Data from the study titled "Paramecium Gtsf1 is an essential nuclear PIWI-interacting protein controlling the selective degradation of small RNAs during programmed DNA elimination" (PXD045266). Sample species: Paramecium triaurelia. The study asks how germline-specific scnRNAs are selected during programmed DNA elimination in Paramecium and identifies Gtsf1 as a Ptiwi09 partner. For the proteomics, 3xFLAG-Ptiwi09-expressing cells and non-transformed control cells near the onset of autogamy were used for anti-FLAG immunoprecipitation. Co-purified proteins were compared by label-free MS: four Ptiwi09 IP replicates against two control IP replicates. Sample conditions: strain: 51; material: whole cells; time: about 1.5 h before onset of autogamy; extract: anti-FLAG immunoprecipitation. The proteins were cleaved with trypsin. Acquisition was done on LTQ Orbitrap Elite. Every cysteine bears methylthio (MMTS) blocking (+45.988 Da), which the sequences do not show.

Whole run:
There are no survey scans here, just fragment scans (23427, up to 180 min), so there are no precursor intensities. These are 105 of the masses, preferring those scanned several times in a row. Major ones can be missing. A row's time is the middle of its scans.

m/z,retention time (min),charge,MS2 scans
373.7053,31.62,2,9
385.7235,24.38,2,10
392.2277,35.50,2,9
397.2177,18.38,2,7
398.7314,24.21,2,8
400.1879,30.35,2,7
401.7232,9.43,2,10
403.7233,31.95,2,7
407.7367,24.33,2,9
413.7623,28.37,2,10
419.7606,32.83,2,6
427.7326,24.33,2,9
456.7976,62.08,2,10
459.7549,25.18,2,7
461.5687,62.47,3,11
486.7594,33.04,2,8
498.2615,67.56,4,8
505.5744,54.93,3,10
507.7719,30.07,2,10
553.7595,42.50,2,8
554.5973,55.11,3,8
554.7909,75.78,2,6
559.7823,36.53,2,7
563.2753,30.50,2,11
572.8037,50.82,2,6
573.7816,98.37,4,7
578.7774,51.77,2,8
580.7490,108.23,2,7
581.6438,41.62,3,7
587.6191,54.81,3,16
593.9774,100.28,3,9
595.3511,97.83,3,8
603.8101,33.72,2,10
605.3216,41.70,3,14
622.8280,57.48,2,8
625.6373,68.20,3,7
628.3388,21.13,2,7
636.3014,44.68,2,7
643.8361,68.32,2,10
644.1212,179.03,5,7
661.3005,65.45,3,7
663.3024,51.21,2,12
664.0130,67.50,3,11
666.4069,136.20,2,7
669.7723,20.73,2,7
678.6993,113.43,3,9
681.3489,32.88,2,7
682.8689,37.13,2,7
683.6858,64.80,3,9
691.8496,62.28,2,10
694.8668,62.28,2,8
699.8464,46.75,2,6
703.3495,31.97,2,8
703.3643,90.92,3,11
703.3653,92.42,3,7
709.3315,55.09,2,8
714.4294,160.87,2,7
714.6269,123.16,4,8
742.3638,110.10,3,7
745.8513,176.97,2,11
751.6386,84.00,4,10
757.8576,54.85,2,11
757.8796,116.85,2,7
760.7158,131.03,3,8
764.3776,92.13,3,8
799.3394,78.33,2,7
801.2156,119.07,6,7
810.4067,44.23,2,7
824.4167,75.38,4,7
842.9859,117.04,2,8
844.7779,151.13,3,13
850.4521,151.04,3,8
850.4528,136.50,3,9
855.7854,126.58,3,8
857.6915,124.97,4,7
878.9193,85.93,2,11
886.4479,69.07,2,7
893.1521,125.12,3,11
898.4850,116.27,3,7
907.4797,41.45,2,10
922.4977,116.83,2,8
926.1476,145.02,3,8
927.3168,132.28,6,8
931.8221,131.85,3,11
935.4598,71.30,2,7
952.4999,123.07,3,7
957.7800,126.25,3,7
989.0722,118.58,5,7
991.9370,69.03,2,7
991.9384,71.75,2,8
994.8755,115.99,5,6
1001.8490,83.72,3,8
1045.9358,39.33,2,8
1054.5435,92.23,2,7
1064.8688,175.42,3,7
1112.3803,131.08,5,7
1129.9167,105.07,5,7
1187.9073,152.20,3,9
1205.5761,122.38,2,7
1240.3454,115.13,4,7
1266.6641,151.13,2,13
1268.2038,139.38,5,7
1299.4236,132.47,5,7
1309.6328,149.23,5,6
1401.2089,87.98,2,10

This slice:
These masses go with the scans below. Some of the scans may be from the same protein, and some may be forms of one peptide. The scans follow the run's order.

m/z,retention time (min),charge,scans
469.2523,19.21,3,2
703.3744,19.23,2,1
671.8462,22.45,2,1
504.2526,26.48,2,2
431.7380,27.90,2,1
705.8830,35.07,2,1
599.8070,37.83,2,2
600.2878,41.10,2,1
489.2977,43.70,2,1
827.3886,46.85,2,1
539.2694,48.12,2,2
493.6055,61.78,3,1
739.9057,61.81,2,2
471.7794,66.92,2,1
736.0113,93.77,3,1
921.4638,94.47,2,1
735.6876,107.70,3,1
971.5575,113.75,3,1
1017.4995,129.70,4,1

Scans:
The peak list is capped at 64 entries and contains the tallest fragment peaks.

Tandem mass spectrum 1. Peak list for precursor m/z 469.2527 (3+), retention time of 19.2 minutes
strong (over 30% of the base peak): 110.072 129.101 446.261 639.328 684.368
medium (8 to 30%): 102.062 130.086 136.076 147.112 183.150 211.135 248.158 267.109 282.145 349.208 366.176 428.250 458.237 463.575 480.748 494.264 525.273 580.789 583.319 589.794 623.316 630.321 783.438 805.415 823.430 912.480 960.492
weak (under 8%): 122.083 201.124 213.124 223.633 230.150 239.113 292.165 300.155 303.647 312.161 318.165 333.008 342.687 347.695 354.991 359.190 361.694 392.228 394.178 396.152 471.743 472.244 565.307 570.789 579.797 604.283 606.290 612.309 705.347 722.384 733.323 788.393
Fragment matches:
m/z 147.112: y(1)
m/z 248.158: y(2)
m/z 349.208: y(3)
m/z 446.261: y(4)
m/z 223.633: y(4)(2+)
m/z 583.319: y(5)
m/z 292.165: y(5)(2+)
m/z 684.368: y(6)
m/z 342.687: y(6)(2+)
m/z 783.438: y(7)
m/z 912.480: y(8)
m/z 525.273: y(9)(2+)
m/z 589.794: y(10)(2+)
m/z 639.328: y(11)(2+)
m/z 623.316: b(5)
m/z 312.161: b(5)(2+)
m/z 722.384: b(6)
m/z 361.694: b(6)(2+)
m/z 823.430: b(7)
m/z 960.492: b(8)
m/z 480.748: b(8)(2+)
m/z 579.797: b(10)(2+)
m/z 630.321: b(11)(2+)
m/z 129.101: y(1)-H2O
m/z 130.086: y(1)-NH3
m/z 230.150: y(2)-H2O
m/z 428.250: y(4)-H2O
m/z 565.307: y(5)-H2O
m/z 580.789: y(10)-H2O(2+)
m/z 606.290: b(5)-NH3
m/z 303.647: b(5)-NH3(2+)
m/z 805.415: b(7)-H2O
m/z 471.743: b(8)-H2O(2+)
m/z 570.789: b(10)-H2O(2+)
m/z 463.575: p-NH3(3+)
m/z 201.124: VT internal
m/z 239.113: TH internal
m/z 267.109: EH internal
m/z 282.145: PTT-H2O internal
m/z 300.155: PTT internal
m/z 366.176: VEH internal
m/z 396.152: EHE internal
m/z 110.072: imm(H)
Peptide matches:
#1 KVEHEVTHPTTK (confident)
Source protein: Uncharacterized protein (POCTA_138.1.T0150358, A0A8S1SXG9, Paramecium octaurelia)

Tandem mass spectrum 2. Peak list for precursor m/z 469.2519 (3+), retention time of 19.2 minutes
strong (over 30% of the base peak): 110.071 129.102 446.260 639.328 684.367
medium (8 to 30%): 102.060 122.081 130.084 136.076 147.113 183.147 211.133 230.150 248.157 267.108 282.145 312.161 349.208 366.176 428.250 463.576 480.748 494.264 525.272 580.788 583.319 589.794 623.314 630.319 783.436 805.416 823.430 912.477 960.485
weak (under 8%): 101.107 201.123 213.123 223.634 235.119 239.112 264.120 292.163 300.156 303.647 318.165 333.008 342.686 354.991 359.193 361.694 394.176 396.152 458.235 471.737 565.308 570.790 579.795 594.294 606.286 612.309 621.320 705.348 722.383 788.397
Same precursor as scan 1 and at about the same time. Recurring here: scan 1's y(5)(2+), y(6), y(6)(2+), y(7), y(8), y(9)(2+), y(10)(2+) and y(11)(2+).
Fragment matches:
m/z 147.113: y(1)
m/z 248.157: y(2)
m/z 349.208: y(3)
m/z 446.260: y(4)
m/z 223.634: y(4)(2+)
m/z 583.319: y(5)
m/z 292.163: y(5)(2+)
m/z 684.367: y(6)
m/z 342.686: y(6)(2+)
m/z 783.436: y(7)
m/z 912.477: y(8)
m/z 525.272: y(9)(2+)
m/z 589.794: y(10)(2+)
m/z 639.328: y(11)(2+)
m/z 623.314: b(5)
m/z 312.161: b(5)(2+)
m/z 722.383: b(6)
m/z 361.694: b(6)(2+)
m/z 823.430: b(7)
m/z 960.485: b(8)
m/z 480.748: b(8)(2+)
m/z 579.795: b(10)(2+)
m/z 630.319: b(11)(2+)
m/z 129.102: y(1)-H2O
m/z 230.150: y(2)-H2O
m/z 428.250: y(4)-H2O
m/z 565.308: y(5)-H2O
m/z 580.788: y(10)-H2O(2+)
m/z 606.286: b(5)-NH3
m/z 303.647: b(5)-NH3(2+)
m/z 805.416: b(7)-H2O
m/z 570.790: b(10)-H2O(2+)
m/z 621.320: b(11)-H2O(2+)
m/z 101.107: a(1)
m/z 463.576: p-NH3(3+)
m/z 201.123: VT internal
m/z 235.119: HP internal
m/z 239.112: TH internal
m/z 267.108: EH internal
m/z 282.145: PTT-H2O internal
m/z 300.156: PTT internal
m/z 366.176: VEH internal
m/z 396.152: EHE internal
m/z 110.071: imm(H)
Peptide matches:
#1 KVEHEVTHPTTK (confident)
Source protein: Uncharacterized protein (POCTA_138.1.T0150358, A0A8S1SXG9, Paramecium octaurelia)

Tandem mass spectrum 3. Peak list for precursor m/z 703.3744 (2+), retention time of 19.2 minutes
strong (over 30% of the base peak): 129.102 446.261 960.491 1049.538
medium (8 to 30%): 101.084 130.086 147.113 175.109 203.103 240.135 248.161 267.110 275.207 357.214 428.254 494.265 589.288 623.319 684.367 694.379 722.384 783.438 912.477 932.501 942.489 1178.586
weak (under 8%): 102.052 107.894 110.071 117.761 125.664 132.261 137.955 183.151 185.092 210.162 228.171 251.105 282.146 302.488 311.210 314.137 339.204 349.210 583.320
Same neutral mass as scan 2, at another charge and at about the same time. Shared peaks include that scan's y(1), y(2), y(3), y(4), y(5), y(6), y(7) and y(8).
Fragment matches:
m/z 147.113: y(1)
m/z 248.161: y(2)
m/z 349.210: y(3)
m/z 446.261: y(4)
m/z 583.320: y(5)
m/z 684.367: y(6)
m/z 783.438: y(7)
m/z 912.477: y(8)
m/z 1049.538: y(9)
m/z 1178.586: y(10)
m/z 228.171: b(2)
m/z 357.214: b(3)
m/z 623.319: b(5)
m/z 722.384: b(6)
m/z 960.491: b(8)
m/z 129.102: y(1)-H2O
m/z 130.086: y(1)-NH3
m/z 428.254: y(4)-H2O
m/z 210.162: b(2)-H2O
m/z 339.204: b(3)-H2O
m/z 942.489: b(8)-H2O
m/z 932.501: a(8)
m/z 175.109: TT-CO internal
m/z 185.092: TT-H2O internal
m/z 203.103: TT internal
m/z 267.110: EH internal
m/z 110.071: imm(H)
Peptide matches:
#1 KVEHEVTHPTTK (confident)
Source protein: Uncharacterized protein (POCTA_138.1.T0150358, A0A8S1SXG9, Paramecium octaurelia)

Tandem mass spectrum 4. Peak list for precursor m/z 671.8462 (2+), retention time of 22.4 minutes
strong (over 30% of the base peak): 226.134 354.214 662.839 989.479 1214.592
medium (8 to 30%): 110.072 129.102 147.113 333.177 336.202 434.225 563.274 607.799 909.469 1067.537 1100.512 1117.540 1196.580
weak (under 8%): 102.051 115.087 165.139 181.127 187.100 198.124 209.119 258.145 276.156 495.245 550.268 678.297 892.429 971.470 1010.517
Fragment matches:
m/z 147.113: y(1)
m/z 276.156: y(2)
m/z 333.177: y(3)
m/z 434.225: y(4)
m/z 678.297: y(6)
m/z 892.429: y(8)
m/z 989.479: y(9)
m/z 495.245: y(9)(2+)
m/z 1117.540: y(10)
m/z 1214.592: y(11)
m/z 607.799: y(11)(2+)
m/z 354.214: b(3)
m/z 909.469: b(8)
m/z 1010.517: b(9)
m/z 1067.537: b(10)
m/z 1196.580: b(11)
m/z 129.102: y(1)-H2O
m/z 258.145: y(2)-H2O
m/z 971.470: y(9)-H2O
m/z 1100.512: y(10)-NH3
m/z 550.268: y(10)-H2O(2+)
m/z 336.202: b(3)-H2O
m/z 662.839: p-H2O(2+)
Peptide matches:
#1 KPQPITDETGEK (confident)
Source protein: Uncharacterized protein (POCTA_138.1.T0150358, A0A8S1SXG9, Paramecium octaurelia)

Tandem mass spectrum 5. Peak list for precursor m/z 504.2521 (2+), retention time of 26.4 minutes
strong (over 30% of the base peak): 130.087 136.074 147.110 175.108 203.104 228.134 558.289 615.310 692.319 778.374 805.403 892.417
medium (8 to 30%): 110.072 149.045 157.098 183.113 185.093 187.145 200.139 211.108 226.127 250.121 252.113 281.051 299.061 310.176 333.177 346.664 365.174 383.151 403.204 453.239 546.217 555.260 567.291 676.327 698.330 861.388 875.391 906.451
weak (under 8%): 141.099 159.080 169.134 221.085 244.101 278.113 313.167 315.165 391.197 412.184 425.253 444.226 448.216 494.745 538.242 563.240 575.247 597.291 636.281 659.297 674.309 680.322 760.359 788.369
Fragment matches:
m/z 310.176: y(2)
m/z 555.260: y(4)
m/z 692.319: y(5)
m/z 346.664: y(5)(2+)
m/z 805.403: y(6)
m/z 403.204: y(6)(2+)
m/z 906.451: y(7)
m/z 203.104: b(2)
m/z 567.291: b(5)
m/z 698.330: b(6)
m/z 861.388: b(7)
m/z 130.087: y(1)-NH3
m/z 185.093: b(2)-H2O
m/z 680.322: b(6)-H2O
m/z 175.108: a(2)
m/z 383.151: HNM internal
m/z 546.217: HNMY internal
m/z 110.072: imm(H)
m/z 136.074: imm(Y)
Peptide matches:
#1 TTIHNMYK (confident)
Source protein: 60S ribosomal protein L18a (POCTA_138.1.T0200090, A0A8S1TRQ9, Paramecium octaurelia)

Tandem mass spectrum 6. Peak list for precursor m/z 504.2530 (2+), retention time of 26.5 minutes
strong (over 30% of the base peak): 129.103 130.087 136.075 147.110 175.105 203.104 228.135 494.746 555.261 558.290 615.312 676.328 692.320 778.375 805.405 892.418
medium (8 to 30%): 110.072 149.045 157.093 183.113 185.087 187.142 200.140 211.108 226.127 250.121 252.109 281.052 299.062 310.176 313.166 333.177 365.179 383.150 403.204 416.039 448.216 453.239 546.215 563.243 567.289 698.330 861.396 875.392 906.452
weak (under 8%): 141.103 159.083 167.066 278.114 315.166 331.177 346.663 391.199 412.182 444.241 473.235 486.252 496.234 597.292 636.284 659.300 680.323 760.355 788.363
The same precursor as scan 5 and at about the same time. The peaks in common include that scan's b(7), y(2), y(4), y(5), y(5)(2+), y(6), y(6)(2+) and y(7).
Fragment matches:
m/z 310.176: y(2)
m/z 555.261: y(4)
m/z 692.320: y(5)
m/z 346.663: y(5)(2+)
m/z 805.405: y(6)
m/z 403.204: y(6)(2+)
m/z 906.452: y(7)
m/z 203.104: b(2)
m/z 567.289: b(5)
m/z 698.330: b(6)
m/z 861.396: b(7)
m/z 129.103: y(1)-H2O
m/z 130.087: y(1)-NH3
m/z 680.323: b(6)-H2O
m/z 383.150: HNM internal
m/z 496.234: IHNM internal
m/z 546.215: HNMY internal
m/z 110.072: imm(H)
m/z 136.075: imm(Y)
Peptide matches:
#1 TTIHNMYK (confident)
Source protein: 60S ribosomal protein L18a (POCTA_138.1.T0200090, A0A8S1TRQ9, Paramecium octaurelia)

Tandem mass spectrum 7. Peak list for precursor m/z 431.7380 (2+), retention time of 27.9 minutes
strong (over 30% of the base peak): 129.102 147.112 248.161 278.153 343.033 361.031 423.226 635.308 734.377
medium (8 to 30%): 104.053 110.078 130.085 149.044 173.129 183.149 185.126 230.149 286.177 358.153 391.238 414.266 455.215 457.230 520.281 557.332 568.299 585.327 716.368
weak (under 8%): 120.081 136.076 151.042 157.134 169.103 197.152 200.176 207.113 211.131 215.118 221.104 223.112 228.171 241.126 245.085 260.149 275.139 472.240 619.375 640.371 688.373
Fragment matches:
m/z 147.112: y(1)
m/z 278.153: y(2)
m/z 391.238: y(3)
m/z 520.281: y(4)
m/z 635.308: y(5)
m/z 734.377: y(6)
m/z 228.171: b(2)
m/z 472.240: b(4)
m/z 585.327: b(5)
m/z 716.368: b(6)
m/z 129.102: y(1)-H2O
m/z 130.085: y(1)-NH3
m/z 455.215: b(4)-NH3
m/z 568.299: b(5)-NH3
m/z 200.176: a(2)
m/z 557.332: a(5)
m/z 688.373: a(6)
m/z 423.226: p-NH3(2+)
m/z 457.230: VDEL internal
m/z 104.053: imm(M)
Peptide matches:
#1 KVDELMK (confident)
Source protein: RING-type domain-containing protein (POCTA_138.1.T1310135, A0A8S1XSB0, Paramecium octaurelia)

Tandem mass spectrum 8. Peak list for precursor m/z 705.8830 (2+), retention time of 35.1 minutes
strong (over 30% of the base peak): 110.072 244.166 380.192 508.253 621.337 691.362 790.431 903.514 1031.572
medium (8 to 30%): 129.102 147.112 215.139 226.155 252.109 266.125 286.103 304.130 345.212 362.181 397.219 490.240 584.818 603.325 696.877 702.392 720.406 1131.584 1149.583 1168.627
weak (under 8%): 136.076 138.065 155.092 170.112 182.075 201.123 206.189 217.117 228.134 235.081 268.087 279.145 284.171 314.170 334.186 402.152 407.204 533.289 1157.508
Fragment matches:
m/z 147.112: y(1)
m/z 244.166: y(2)
m/z 345.212: y(3)
m/z 533.289: y(5)
m/z 691.362: y(7)
m/z 790.431: y(8)
m/z 903.514: y(9)
m/z 1031.572: y(10)
m/z 1168.627: y(11)
m/z 584.818: y(11)(2+)
m/z 380.192: b(3)
m/z 508.253: b(4)
m/z 621.337: b(5)
m/z 720.406: b(6)
m/z 129.102: y(1)-H2O
m/z 226.155: y(2)-H2O
m/z 362.181: b(3)-H2O
m/z 490.240: b(4)-H2O
m/z 603.325: b(5)-H2O
m/z 702.392: b(6)-H2O
m/z 1149.583: b(11)-H2O
m/z 215.139: a(2)
m/z 696.877: p-H2O(2+)
m/z 266.125: HQ internal
m/z 110.072: imm(H)
Peptide matches:
#1 EIHQIVGTTSTPK (confident)
Source protein: Uncharacterized protein (POCTA_138.1.T0150358, A0A8S1SXG9, Paramecium octaurelia)

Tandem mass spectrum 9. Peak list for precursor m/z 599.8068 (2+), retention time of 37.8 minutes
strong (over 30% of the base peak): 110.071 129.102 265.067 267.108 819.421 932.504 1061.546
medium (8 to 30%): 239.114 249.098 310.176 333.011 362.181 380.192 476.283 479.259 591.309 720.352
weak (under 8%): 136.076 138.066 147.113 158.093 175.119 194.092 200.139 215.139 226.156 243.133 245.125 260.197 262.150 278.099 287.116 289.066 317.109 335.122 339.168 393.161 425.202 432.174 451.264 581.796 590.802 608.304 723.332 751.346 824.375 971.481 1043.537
Fragment matches:
m/z 175.119: y(1)
m/z 262.150: y(2)
m/z 476.283: y(4)
m/z 591.309: y(5)
m/z 720.352: y(6)
m/z 819.421: y(7)
m/z 932.504: y(8)
m/z 1061.546: y(9)
m/z 267.108: b(2)
m/z 380.192: b(3)
m/z 479.259: b(4)
m/z 608.304: b(5)
m/z 723.332: b(6)
m/z 824.375: b(7)
m/z 158.093: y(1)-NH3
m/z 245.125: y(2)-NH3
m/z 1043.537: y(9)-H2O
m/z 249.098: b(2)-H2O
m/z 362.181: b(3)-H2O
m/z 239.114: a(2)
m/z 451.264: a(4)
m/z 590.802: p-H2O(2+)
m/z 215.139: TI internal
m/z 243.133: EL internal
m/z 110.071: imm(H)
Peptide matches:
#1 HELVEDTISR (confident)
Source protein: Uncharacterized protein (POCTA_138.1.T0150358, A0A8S1SXG9, Paramecium octaurelia)

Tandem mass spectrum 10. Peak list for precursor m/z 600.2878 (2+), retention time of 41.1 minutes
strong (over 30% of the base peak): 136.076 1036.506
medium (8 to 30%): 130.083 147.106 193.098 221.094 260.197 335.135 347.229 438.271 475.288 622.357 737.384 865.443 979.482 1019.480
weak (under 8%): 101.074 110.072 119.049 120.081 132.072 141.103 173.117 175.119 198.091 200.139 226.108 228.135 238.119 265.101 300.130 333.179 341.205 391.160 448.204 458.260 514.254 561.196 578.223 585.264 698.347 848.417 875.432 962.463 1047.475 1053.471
Fragment matches:
m/z 260.197: y(2)
m/z 347.229: y(3)
m/z 475.288: y(4)
m/z 622.357: y(5)
m/z 737.384: y(6)
m/z 865.443: y(7)
m/z 979.482: y(8)
m/z 1036.506: y(9)
m/z 221.094: b(2)
m/z 335.135: b(3)
m/z 578.223: b(5)
m/z 1053.471: b(9)
m/z 458.260: y(4)-NH3
m/z 848.417: y(7)-NH3
m/z 962.463: y(8)-NH3
m/z 1019.480: y(9)-NH3
m/z 561.196: b(5)-NH3
m/z 193.098: a(2)
m/z 300.130: GNQ internal
m/z 391.160: QDF internal
m/z 120.081: imm(F)
m/z 136.076: imm(Y)
Peptide matches:
#1 YGNQDFQSIK (confident)
Source protein: Uncharacterized protein (POCTA_138.1.T0150358, A0A8S1SXG9, Paramecium octaurelia)

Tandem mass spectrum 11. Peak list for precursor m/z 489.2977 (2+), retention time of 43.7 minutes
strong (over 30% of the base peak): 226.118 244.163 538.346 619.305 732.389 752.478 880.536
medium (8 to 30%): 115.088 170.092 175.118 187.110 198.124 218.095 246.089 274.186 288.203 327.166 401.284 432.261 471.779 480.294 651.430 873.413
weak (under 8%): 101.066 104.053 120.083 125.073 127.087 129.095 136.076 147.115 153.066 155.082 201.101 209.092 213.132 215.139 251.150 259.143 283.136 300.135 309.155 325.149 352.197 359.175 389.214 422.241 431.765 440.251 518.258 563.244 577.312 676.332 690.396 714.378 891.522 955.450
Fragment matches:
m/z 175.118: y(1)
m/z 288.203: y(2)
m/z 401.284: y(3)
m/z 538.346: y(4)
m/z 651.430: y(5)
m/z 752.478: y(6)
m/z 880.536: y(7)
m/z 226.118: b(2)
m/z 327.166: b(3)
m/z 440.251: b(4)
m/z 577.312: b(5)
m/z 690.396: b(6)
m/z 431.765: y(7)-H2O(2+)
m/z 432.261: y(7)-NH3(2+)
m/z 209.092: b(2)-NH3
m/z 309.155: b(3)-H2O
m/z 422.241: b(4)-H2O
m/z 198.124: a(2)
m/z 480.294: p-H2O(2+)
m/z 215.139: TI internal
m/z 251.150: IH internal
m/z 352.197: TIH internal
Peptide matches:
#1 PQTIHILR (confident)
Source protein: 60S ribosomal protein L18a (POCTA_138.1.T0200090, A0A8S1TRQ9, Paramecium octaurelia)

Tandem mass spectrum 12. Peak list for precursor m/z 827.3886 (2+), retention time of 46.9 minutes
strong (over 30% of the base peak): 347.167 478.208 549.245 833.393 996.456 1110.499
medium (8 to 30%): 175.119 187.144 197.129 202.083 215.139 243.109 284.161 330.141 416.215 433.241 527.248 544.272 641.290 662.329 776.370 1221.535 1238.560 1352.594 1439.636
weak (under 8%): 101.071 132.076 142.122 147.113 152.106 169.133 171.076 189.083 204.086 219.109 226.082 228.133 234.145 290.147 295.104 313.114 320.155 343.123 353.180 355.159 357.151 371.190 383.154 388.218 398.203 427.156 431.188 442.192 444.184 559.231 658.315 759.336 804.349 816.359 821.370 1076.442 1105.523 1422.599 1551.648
Fragment matches:
m/z 175.119: y(1)
m/z 290.147: y(2)
m/z 347.167: y(3)
m/z 478.208: y(4)
m/z 549.245: y(5)
m/z 662.329: y(6)
m/z 776.370: y(7)
m/z 833.393: y(8)
m/z 996.456: y(9)
m/z 1110.499: y(10)
m/z 1238.560: y(11)
m/z 1352.594: y(12)
m/z 1439.636: y(13)
m/z 215.139: b(2)
m/z 416.215: b(4)
m/z 544.272: b(5)
m/z 658.315: b(6)
m/z 1105.523: b(10)
m/z 330.141: y(3)-NH3
m/z 816.359: y(8)-NH3
m/z 1221.535: y(11)-NH3
m/z 1422.599: y(13)-NH3
m/z 197.129: b(2)-H2O
m/z 284.161: b(3)-H2O
m/z 398.203: b(4)-H2O
m/z 527.248: b(5)-NH3
m/z 641.290: b(6)-NH3
m/z 804.349: b(7)-NH3
m/z 187.144: a(2)
m/z 388.218: a(4)
m/z 202.083: SN internal
m/z 228.133: NI internal
m/z 243.109: NQ internal
m/z 357.151: NQN internal
m/z 431.188: TSNQ internal
m/z 444.184: SNQN internal
m/z 101.071: imm(Q)
Peptide matches:
#1 LTSNQNYGNIAMGDR (confident)
Source protein: Uncharacterized protein (POCTA_138.1.T0150358, A0A8S1SXG9, Paramecium octaurelia)

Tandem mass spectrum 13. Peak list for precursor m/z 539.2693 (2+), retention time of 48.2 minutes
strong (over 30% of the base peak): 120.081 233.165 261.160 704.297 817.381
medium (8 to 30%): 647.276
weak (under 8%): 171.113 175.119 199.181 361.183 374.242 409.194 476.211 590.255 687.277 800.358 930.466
Fragment matches:
m/z 175.119: y(1)
m/z 361.183: y(3)
m/z 476.211: y(4)
m/z 590.255: y(5)
m/z 647.276: y(6)
m/z 704.297: y(7)
m/z 817.381: y(8)
m/z 409.194: y(8)(2+)
m/z 930.466: y(9)
m/z 261.160: b(2)
m/z 374.242: b(3)
m/z 687.277: y(7)-NH3
m/z 800.358: y(8)-NH3
m/z 233.165: a(2)
m/z 171.113: LG internal
m/z 120.081: imm(F)
Peptide matches:
#1 FILGGNDEGR (likely)
#2 FILGGNDDAR (unlikely)
Different peptides fit this precursor.

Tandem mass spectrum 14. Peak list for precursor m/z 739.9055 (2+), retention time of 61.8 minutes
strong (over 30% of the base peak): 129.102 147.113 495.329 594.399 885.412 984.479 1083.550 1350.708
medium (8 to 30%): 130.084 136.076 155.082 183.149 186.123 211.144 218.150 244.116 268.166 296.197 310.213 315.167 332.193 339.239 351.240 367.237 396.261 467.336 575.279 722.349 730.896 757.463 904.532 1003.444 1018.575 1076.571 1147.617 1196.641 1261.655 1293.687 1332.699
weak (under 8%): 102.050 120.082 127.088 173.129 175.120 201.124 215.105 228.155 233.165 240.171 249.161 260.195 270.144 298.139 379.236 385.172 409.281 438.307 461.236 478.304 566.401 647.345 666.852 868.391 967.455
Fragment matches:
m/z 147.113: y(1)
m/z 218.150: y(2)
m/z 332.193: y(3)
m/z 461.236: y(4)
m/z 575.279: y(5)
m/z 722.349: y(6)
m/z 885.412: y(7)
m/z 984.479: y(8)
m/z 1083.550: y(9)
m/z 1196.641: y(10)
m/z 1293.687: y(11)
m/z 647.345: y(11)(2+)
m/z 1350.708: y(12)
m/z 186.123: b(2)
m/z 396.261: b(4)
m/z 495.329: b(5)
m/z 594.399: b(6)
m/z 757.463: b(7)
m/z 379.236: b(7)(2+)
m/z 904.532: b(8)
m/z 1018.575: b(9)
m/z 1147.617: b(10)
m/z 1261.655: b(11)
m/z 1332.699: b(12)
m/z 666.852: b(12)(2+)
m/z 129.102: y(1)-H2O
m/z 130.084: y(1)-NH3
m/z 201.124: y(2)-NH3
m/z 315.167: y(3)-NH3
m/z 868.391: y(7)-NH3
m/z 967.455: y(8)-NH3
m/z 478.304: b(5)-NH3
m/z 467.336: a(5)
m/z 566.401: a(6)
m/z 730.896: p-H2O(2+)
m/z 127.088: GP-CO internal
m/z 155.082: GP internal
m/z 183.149: PL-CO internal
m/z 211.144: PL internal
m/z 268.166: GPL internal
m/z 310.213: PLV internal
m/z 367.237: GPLV internal
m/z 409.281: PLVV internal
m/z 120.082: imm(F)
m/z 136.076: imm(Y)
Peptide matches:
#1 KGPLVVYFNENAK (confident)
Source protein: Large ribosomal subunit protein uL4 (POCTA_138.1.T1060141, A0A8S1Y0B0, Paramecium octaurelia)

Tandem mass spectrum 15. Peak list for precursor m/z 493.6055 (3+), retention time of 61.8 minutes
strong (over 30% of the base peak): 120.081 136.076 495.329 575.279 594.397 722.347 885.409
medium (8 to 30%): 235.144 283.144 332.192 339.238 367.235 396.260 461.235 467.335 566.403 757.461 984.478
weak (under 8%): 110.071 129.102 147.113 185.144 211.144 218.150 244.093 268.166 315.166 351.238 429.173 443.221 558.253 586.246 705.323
The same neutral mass as scan 14, at another charge and at about the same time. The peaks in common include that scan's y(1), y(2), y(3), y(4), y(5), y(6), y(7) and y(8).
Fragment matches:
m/z 147.113: y(1)
m/z 218.150: y(2)
m/z 332.192: y(3)
m/z 461.235: y(4)
m/z 575.279: y(5)
m/z 722.347: y(6)
m/z 885.409: y(7)
m/z 984.478: y(8)
m/z 396.260: b(4)
m/z 495.329: b(5)
m/z 594.397: b(6)
m/z 757.461: b(7)
m/z 129.102: y(1)-H2O
m/z 315.166: y(3)-NH3
m/z 443.221: y(4)-H2O
m/z 558.253: y(5)-NH3
m/z 705.323: y(6)-NH3
m/z 467.335: a(5)
m/z 566.403: a(6)
m/z 211.144: PL internal
m/z 244.093: NE internal
m/z 268.166: GPL internal
m/z 367.235: GPLV internal
m/z 429.173: NENA internal
m/z 120.081: imm(F)
m/z 136.076: imm(Y)
Peptide matches:
#1 KGPLVVYFNENAK (confident)
Source protein: Large ribosomal subunit protein uL4 (POCTA_138.1.T1060141, A0A8S1Y0B0, Paramecium octaurelia)

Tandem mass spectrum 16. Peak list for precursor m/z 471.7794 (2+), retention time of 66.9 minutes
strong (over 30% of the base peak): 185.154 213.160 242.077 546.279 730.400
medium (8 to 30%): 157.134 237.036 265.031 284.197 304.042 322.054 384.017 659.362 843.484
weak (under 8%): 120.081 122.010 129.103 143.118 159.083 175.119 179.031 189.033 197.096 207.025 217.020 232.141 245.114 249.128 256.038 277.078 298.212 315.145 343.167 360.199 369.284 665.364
Fragment matches:
m/z 175.119: y(1)
m/z 232.141: y(2)
m/z 360.199: y(3)
m/z 546.279: y(4)
m/z 659.362: y(5)
m/z 730.400: y(6)
m/z 843.484: y(7)
m/z 213.160: b(2)
m/z 284.197: b(3)
m/z 298.212: LAI internal
m/z 315.145: WQ internal
Peptide matches:
#1 VLAIWQGR (confident)
Source protein: Uncharacterized protein (POCTA_138.1.T0150358, A0A8S1SXG9, Paramecium octaurelia)

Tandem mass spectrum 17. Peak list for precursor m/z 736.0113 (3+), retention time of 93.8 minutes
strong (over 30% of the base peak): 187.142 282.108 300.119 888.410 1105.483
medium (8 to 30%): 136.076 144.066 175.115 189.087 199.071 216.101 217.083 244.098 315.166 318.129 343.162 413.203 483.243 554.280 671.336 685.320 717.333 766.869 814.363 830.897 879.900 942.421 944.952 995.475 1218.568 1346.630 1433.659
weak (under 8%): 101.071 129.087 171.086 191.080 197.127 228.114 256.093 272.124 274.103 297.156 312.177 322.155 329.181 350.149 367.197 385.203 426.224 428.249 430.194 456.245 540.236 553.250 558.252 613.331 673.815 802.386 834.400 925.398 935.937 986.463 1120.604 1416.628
Fragment matches:
m/z 312.177: y(2)
m/z 426.224: y(3)
m/z 483.243: y(4)
m/z 554.280: y(5)
m/z 685.320: y(6)
m/z 343.162: y(6)(2+)
m/z 814.363: y(7)
m/z 942.421: y(8)
m/z 1105.483: y(9)
m/z 553.250: y(9)(2+)
m/z 1218.568: y(10)
m/z 1346.630: y(11)
m/z 673.815: y(11)(2+)
m/z 1433.659: y(12)
m/z 717.333: y(12)(2+)
m/z 766.869: y(13)(2+)
m/z 802.386: y(14)(2+)
m/z 830.897: y(15)(2+)
m/z 888.410: y(16)(2+)
m/z 944.952: y(17)(2+)
m/z 995.475: y(18)(2+)
m/z 217.083: b(2)
m/z 318.129: b(3)
m/z 925.398: y(8)-NH3
m/z 1416.628: y(12)-NH3
m/z 879.900: y(16)-NH3(2+)
m/z 986.463: y(18)-H2O(2+)
m/z 199.071: b(2)-H2O
m/z 300.119: b(3)-H2O
m/z 413.203: b(4)-H2O
m/z 189.087: a(2)
m/z 297.156: VSQ-H2O internal
m/z 315.166: VSQ internal
m/z 329.181: SQL internal
m/z 428.249: VSQL internal
m/z 101.071: imm(Q)
m/z 136.076: imm(Y)
Peptide matches:
#1 DTTLN[Deamidated]GAVSQLYQEMAGNHR (confident)
Source protein: 60S ribosomal protein L18a (POCTA_138.1.T0200090, A0A8S1TRQ9, Paramecium octaurelia)

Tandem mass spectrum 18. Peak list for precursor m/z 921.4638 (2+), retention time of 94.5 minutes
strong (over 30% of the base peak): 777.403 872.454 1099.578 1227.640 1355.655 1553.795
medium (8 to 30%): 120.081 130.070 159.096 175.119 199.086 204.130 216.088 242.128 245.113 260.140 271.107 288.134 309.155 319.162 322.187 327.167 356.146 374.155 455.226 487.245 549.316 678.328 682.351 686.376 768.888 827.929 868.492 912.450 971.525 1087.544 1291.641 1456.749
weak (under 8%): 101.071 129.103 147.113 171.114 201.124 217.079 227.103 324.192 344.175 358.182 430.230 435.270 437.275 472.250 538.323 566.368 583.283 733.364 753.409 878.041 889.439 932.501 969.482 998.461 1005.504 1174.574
Fragment matches:
m/z 175.119: y(1)
m/z 322.187: y(2)
m/z 435.270: y(3)
m/z 549.316: y(4)
m/z 686.376: y(5)
m/z 872.454: y(6)
m/z 971.525: y(7)
m/z 1099.578: y(8)
m/z 1227.640: y(9)
m/z 1456.749: y(11)
m/z 1553.795: y(12)
m/z 777.403: y(12)(2+)
m/z 827.929: y(13)(2+)
m/z 288.134: b(2)
m/z 969.482: b(8)
m/z 768.888: y(12)-NH3(2+)
m/z 260.140: a(2)
m/z 912.450: p-NH3(2+)
m/z 309.155: PTQ-H2O internal
m/z 327.167: PTQ internal
m/z 455.226: PTQQ internal
m/z 583.283: PTQQQ internal
m/z 682.351: PTQQQV internal
m/z 101.071: imm(Q)
m/z 120.081: imm(F)
Peptide matches:
#1 WTPTQQQVWHNIFR at M+1 (confident)
Source protein: Uncharacterized protein (POCTA_138.1.T0150358, A0A8S1SXG9, Paramecium octaurelia)

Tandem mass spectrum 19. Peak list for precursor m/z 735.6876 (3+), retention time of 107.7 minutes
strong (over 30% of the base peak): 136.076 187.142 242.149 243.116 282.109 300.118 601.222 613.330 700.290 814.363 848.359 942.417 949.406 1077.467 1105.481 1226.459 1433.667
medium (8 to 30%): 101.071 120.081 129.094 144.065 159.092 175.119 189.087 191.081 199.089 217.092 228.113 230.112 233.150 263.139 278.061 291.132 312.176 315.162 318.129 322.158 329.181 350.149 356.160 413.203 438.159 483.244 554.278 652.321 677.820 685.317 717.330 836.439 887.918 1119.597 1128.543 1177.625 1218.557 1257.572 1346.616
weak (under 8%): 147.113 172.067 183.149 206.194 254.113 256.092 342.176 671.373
Compared with scan 17, this peptide measures about 0.97 Da lighter. Shared peaks include that scan's y(6), y(7), y(8), y(9), y(10), y(11), y(12) and y(12)(2+). Moved by the same mass, divided by the ion's charge: that scan's y(16)(2+) to 887.918.
Fragment matches:
m/z 175.119: y(1)
m/z 312.176: y(2)
m/z 483.244: y(4)
m/z 554.278: y(5)
m/z 685.317: y(6)
m/z 814.363: y(7)
m/z 942.417: y(8)
m/z 1105.481: y(9)
m/z 1218.557: y(10)
m/z 1346.616: y(11)
m/z 1433.667: y(12)
m/z 717.330: y(12)(2+)
m/z 887.918: y(16)(2+)
m/z 318.129: b(3)
m/z 300.118: b(3)-H2O
m/z 413.203: b(4)-H2O
m/z 189.087: a(2)
m/z 329.181: TLN internal
m/z 342.176: NGAV internal
m/z 101.071: imm(Q)
m/z 136.076: imm(Y)
Peptide matches:
#1 DTTLNGAVSQLYQEMAGNHR (probable)
Source protein: 60S ribosomal protein L18a (POCTA_138.1.T0200090, A0A8S1TRQ9, Paramecium octaurelia)

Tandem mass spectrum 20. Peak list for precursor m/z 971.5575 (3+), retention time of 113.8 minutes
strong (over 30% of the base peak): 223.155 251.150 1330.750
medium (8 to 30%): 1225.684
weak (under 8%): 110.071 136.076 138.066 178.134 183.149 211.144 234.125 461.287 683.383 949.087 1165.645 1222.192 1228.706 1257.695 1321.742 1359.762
Fragment matches:
m/z 683.383: y(6)
m/z 1228.706: y(11)
m/z 1225.684: y(22)(2+)
m/z 1330.750: y(24)(2+)
m/z 251.150: b(2)
m/z 461.287: b(4)
m/z 1321.742: y(24)-H2O(2+)
m/z 223.155: a(2)
m/z 183.149: IP-CO internal
m/z 211.144: IP internal
m/z 110.071: imm(H)
Peptide matches:
#1 HIPLPAVFQTPIRPDIVSFVHTNIAK at M+2 (possible)
Source protein: Large ribosomal subunit protein uL4 (POCTA_138.1.T1060141, A0A8S1Y0B0, Paramecium octaurelia), if the peptide is right

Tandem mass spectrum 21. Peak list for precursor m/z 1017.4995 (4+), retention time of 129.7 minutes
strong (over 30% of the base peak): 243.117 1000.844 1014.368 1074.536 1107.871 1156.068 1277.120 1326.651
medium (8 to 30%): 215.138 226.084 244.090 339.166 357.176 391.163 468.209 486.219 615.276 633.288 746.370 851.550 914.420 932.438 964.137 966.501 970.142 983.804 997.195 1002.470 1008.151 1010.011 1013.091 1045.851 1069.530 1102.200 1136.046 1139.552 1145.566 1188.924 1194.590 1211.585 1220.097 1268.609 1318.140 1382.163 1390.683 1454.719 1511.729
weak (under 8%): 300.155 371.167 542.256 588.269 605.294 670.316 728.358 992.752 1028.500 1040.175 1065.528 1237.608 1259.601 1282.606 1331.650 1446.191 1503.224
Fragment matches:
m/z 966.501: y(16)(2+)
m/z 1010.011: y(17)(2+)
m/z 1074.536: y(18)(2+)
m/z 1156.068: y(19)(2+)
m/z 1220.097: y(20)(2+)
m/z 1277.120: y(21)(2+)
m/z 1326.651: y(22)(2+)
m/z 1390.683: y(23)(2+)
m/z 1454.719: y(24)(2+)
m/z 970.142: y(24)(3+)
m/z 1511.729: y(25)(2+)
m/z 1008.151: y(25)(3+)
m/z 1045.851: y(26)(3+)
m/z 1069.530: y(27)(3+)
m/z 1107.871: y(28)(3+)
m/z 1145.566: y(29)(3+)
m/z 1194.590: y(30)(3+)
m/z 1237.608: y(31)(3+)
m/z 357.176: b(3)
m/z 486.219: b(4)
m/z 633.288: b(5)
m/z 746.370: b(6)
m/z 932.438: b(8)
m/z 1065.528: y(18)-H2O(2+)
m/z 1211.585: y(20)-NH3(2+)
m/z 1268.609: y(21)-NH3(2+)
m/z 1318.140: y(22)-NH3(2+)
m/z 1382.163: y(23)-NH3(2+)
m/z 1446.191: y(24)-NH3(2+)
m/z 1503.224: y(25)-NH3(2+)
m/z 339.166: b(3)-H2O
m/z 468.209: b(4)-H2O
m/z 615.276: b(5)-H2O
m/z 728.358: b(6)-H2O
m/z 914.420: b(8)-H2O
m/z 1028.500: b(9)-NH3
m/z 215.138: a(2)
m/z 605.294: a(5)
m/z 300.155: IDA internal
m/z 371.167: NQQ internal
m/z 391.163: NEF internal
Peptide matches:
#1 ELNEFIDALNQQVNQYESSQQEIKDEIQSLKEEK (probable)
Source protein: RING-type domain-containing protein (POCTA_138.1.T1310135, A0A8S1XSB0, Paramecium octaurelia)

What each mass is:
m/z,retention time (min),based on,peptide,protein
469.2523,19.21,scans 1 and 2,KVEHEVTHPTTK,Uncharacterized protein (A0A8S1SXG9)
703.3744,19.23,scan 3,KVEHEVTHPTTK,Uncharacterized protein (A0A8S1SXG9)
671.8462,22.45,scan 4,KPQPITDETGEK,Uncharacterized protein (A0A8S1SXG9)
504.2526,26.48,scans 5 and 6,TTIHNMYK,60S ribosomal protein L18a (A0A8S1TRQ9)
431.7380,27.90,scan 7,KVDELMK,RING-type domain-containing protein (A0A8S1XSB0)
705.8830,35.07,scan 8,EIHQIVGTTSTPK,Uncharacterized protein (A0A8S1SXG9)
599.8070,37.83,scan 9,HELVEDTISR,Uncharacterized protein (A0A8S1SXG9)
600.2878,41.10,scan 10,YGNQDFQSIK,Uncharacterized protein (A0A8S1SXG9)
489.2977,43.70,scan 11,PQTIHILR,60S ribosomal protein L18a (A0A8S1TRQ9)
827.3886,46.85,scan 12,LTSNQNYGNIAMGDR,Uncharacterized protein (A0A8S1SXG9)
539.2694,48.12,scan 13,FILGGNDEGR (uncertain),-
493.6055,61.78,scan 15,KGPLVVYFNENAK,Large ribosomal subunit protein uL4 (A0A8S1Y0B0)
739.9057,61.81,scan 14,KGPLVVYFNENAK,Large ribosomal subunit protein uL4 (A0A8S1Y0B0)
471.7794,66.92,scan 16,VLAIWQGR,Uncharacterized protein (A0A8S1SXG9)
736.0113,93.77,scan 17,DTTLN[Deamidated]GAVSQLYQEMAGNHR,60S ribosomal protein L18a (A0A8S1TRQ9)
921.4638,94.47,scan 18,WTPTQQQVWHNIFR at M+1,Uncharacterized protein (A0A8S1SXG9)
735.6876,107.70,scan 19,DTTLNGAVSQLYQEMAGNHR,60S ribosomal protein L18a (A0A8S1TRQ9)
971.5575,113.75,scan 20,HIPLPAVFQTPIRPDIVSFVHTNIAK at M+2 (uncertain),"Large ribosomal subunit protein uL4 (A0A8S1Y0B0), if the peptide is right"
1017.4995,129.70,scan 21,ELNEFIDALNQQVNQYESSQQEIKDEIQSLKEEK,RING-type domain-containing protein (A0A8S1XSB0)

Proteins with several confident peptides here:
- Scans 1, 2, 3, 4, 8, 9, 10, 12, 16 and 18: 8 peptides of Uncharacterized protein (POCTA_138.1.T0150358, A0A8S1SXG9, Paramecium octaurelia). These scans cover residues 390-401, 477-489, 744-758, 895-904, 1106-1117, 1780-1793, 2936-2945 and 4574-4581 of its 7555 residues.
- Scans 5, 6, 11, 17 and 19: 3 peptides of 60S ribosomal protein L18a (POCTA_138.1.T0200090, A0A8S1TRQ9, Paramecium octaurelia). These scans cover residues 99-106, 110-129 and 132-139 of its 192 residues.
- Scans 7 and 21: 2 peptides of RING-type domain-containing protein (POCTA_138.1.T1310135, A0A8S1XSB0, Paramecium octaurelia). These scans cover residues 162-168 and 477-510 of its 621 residues.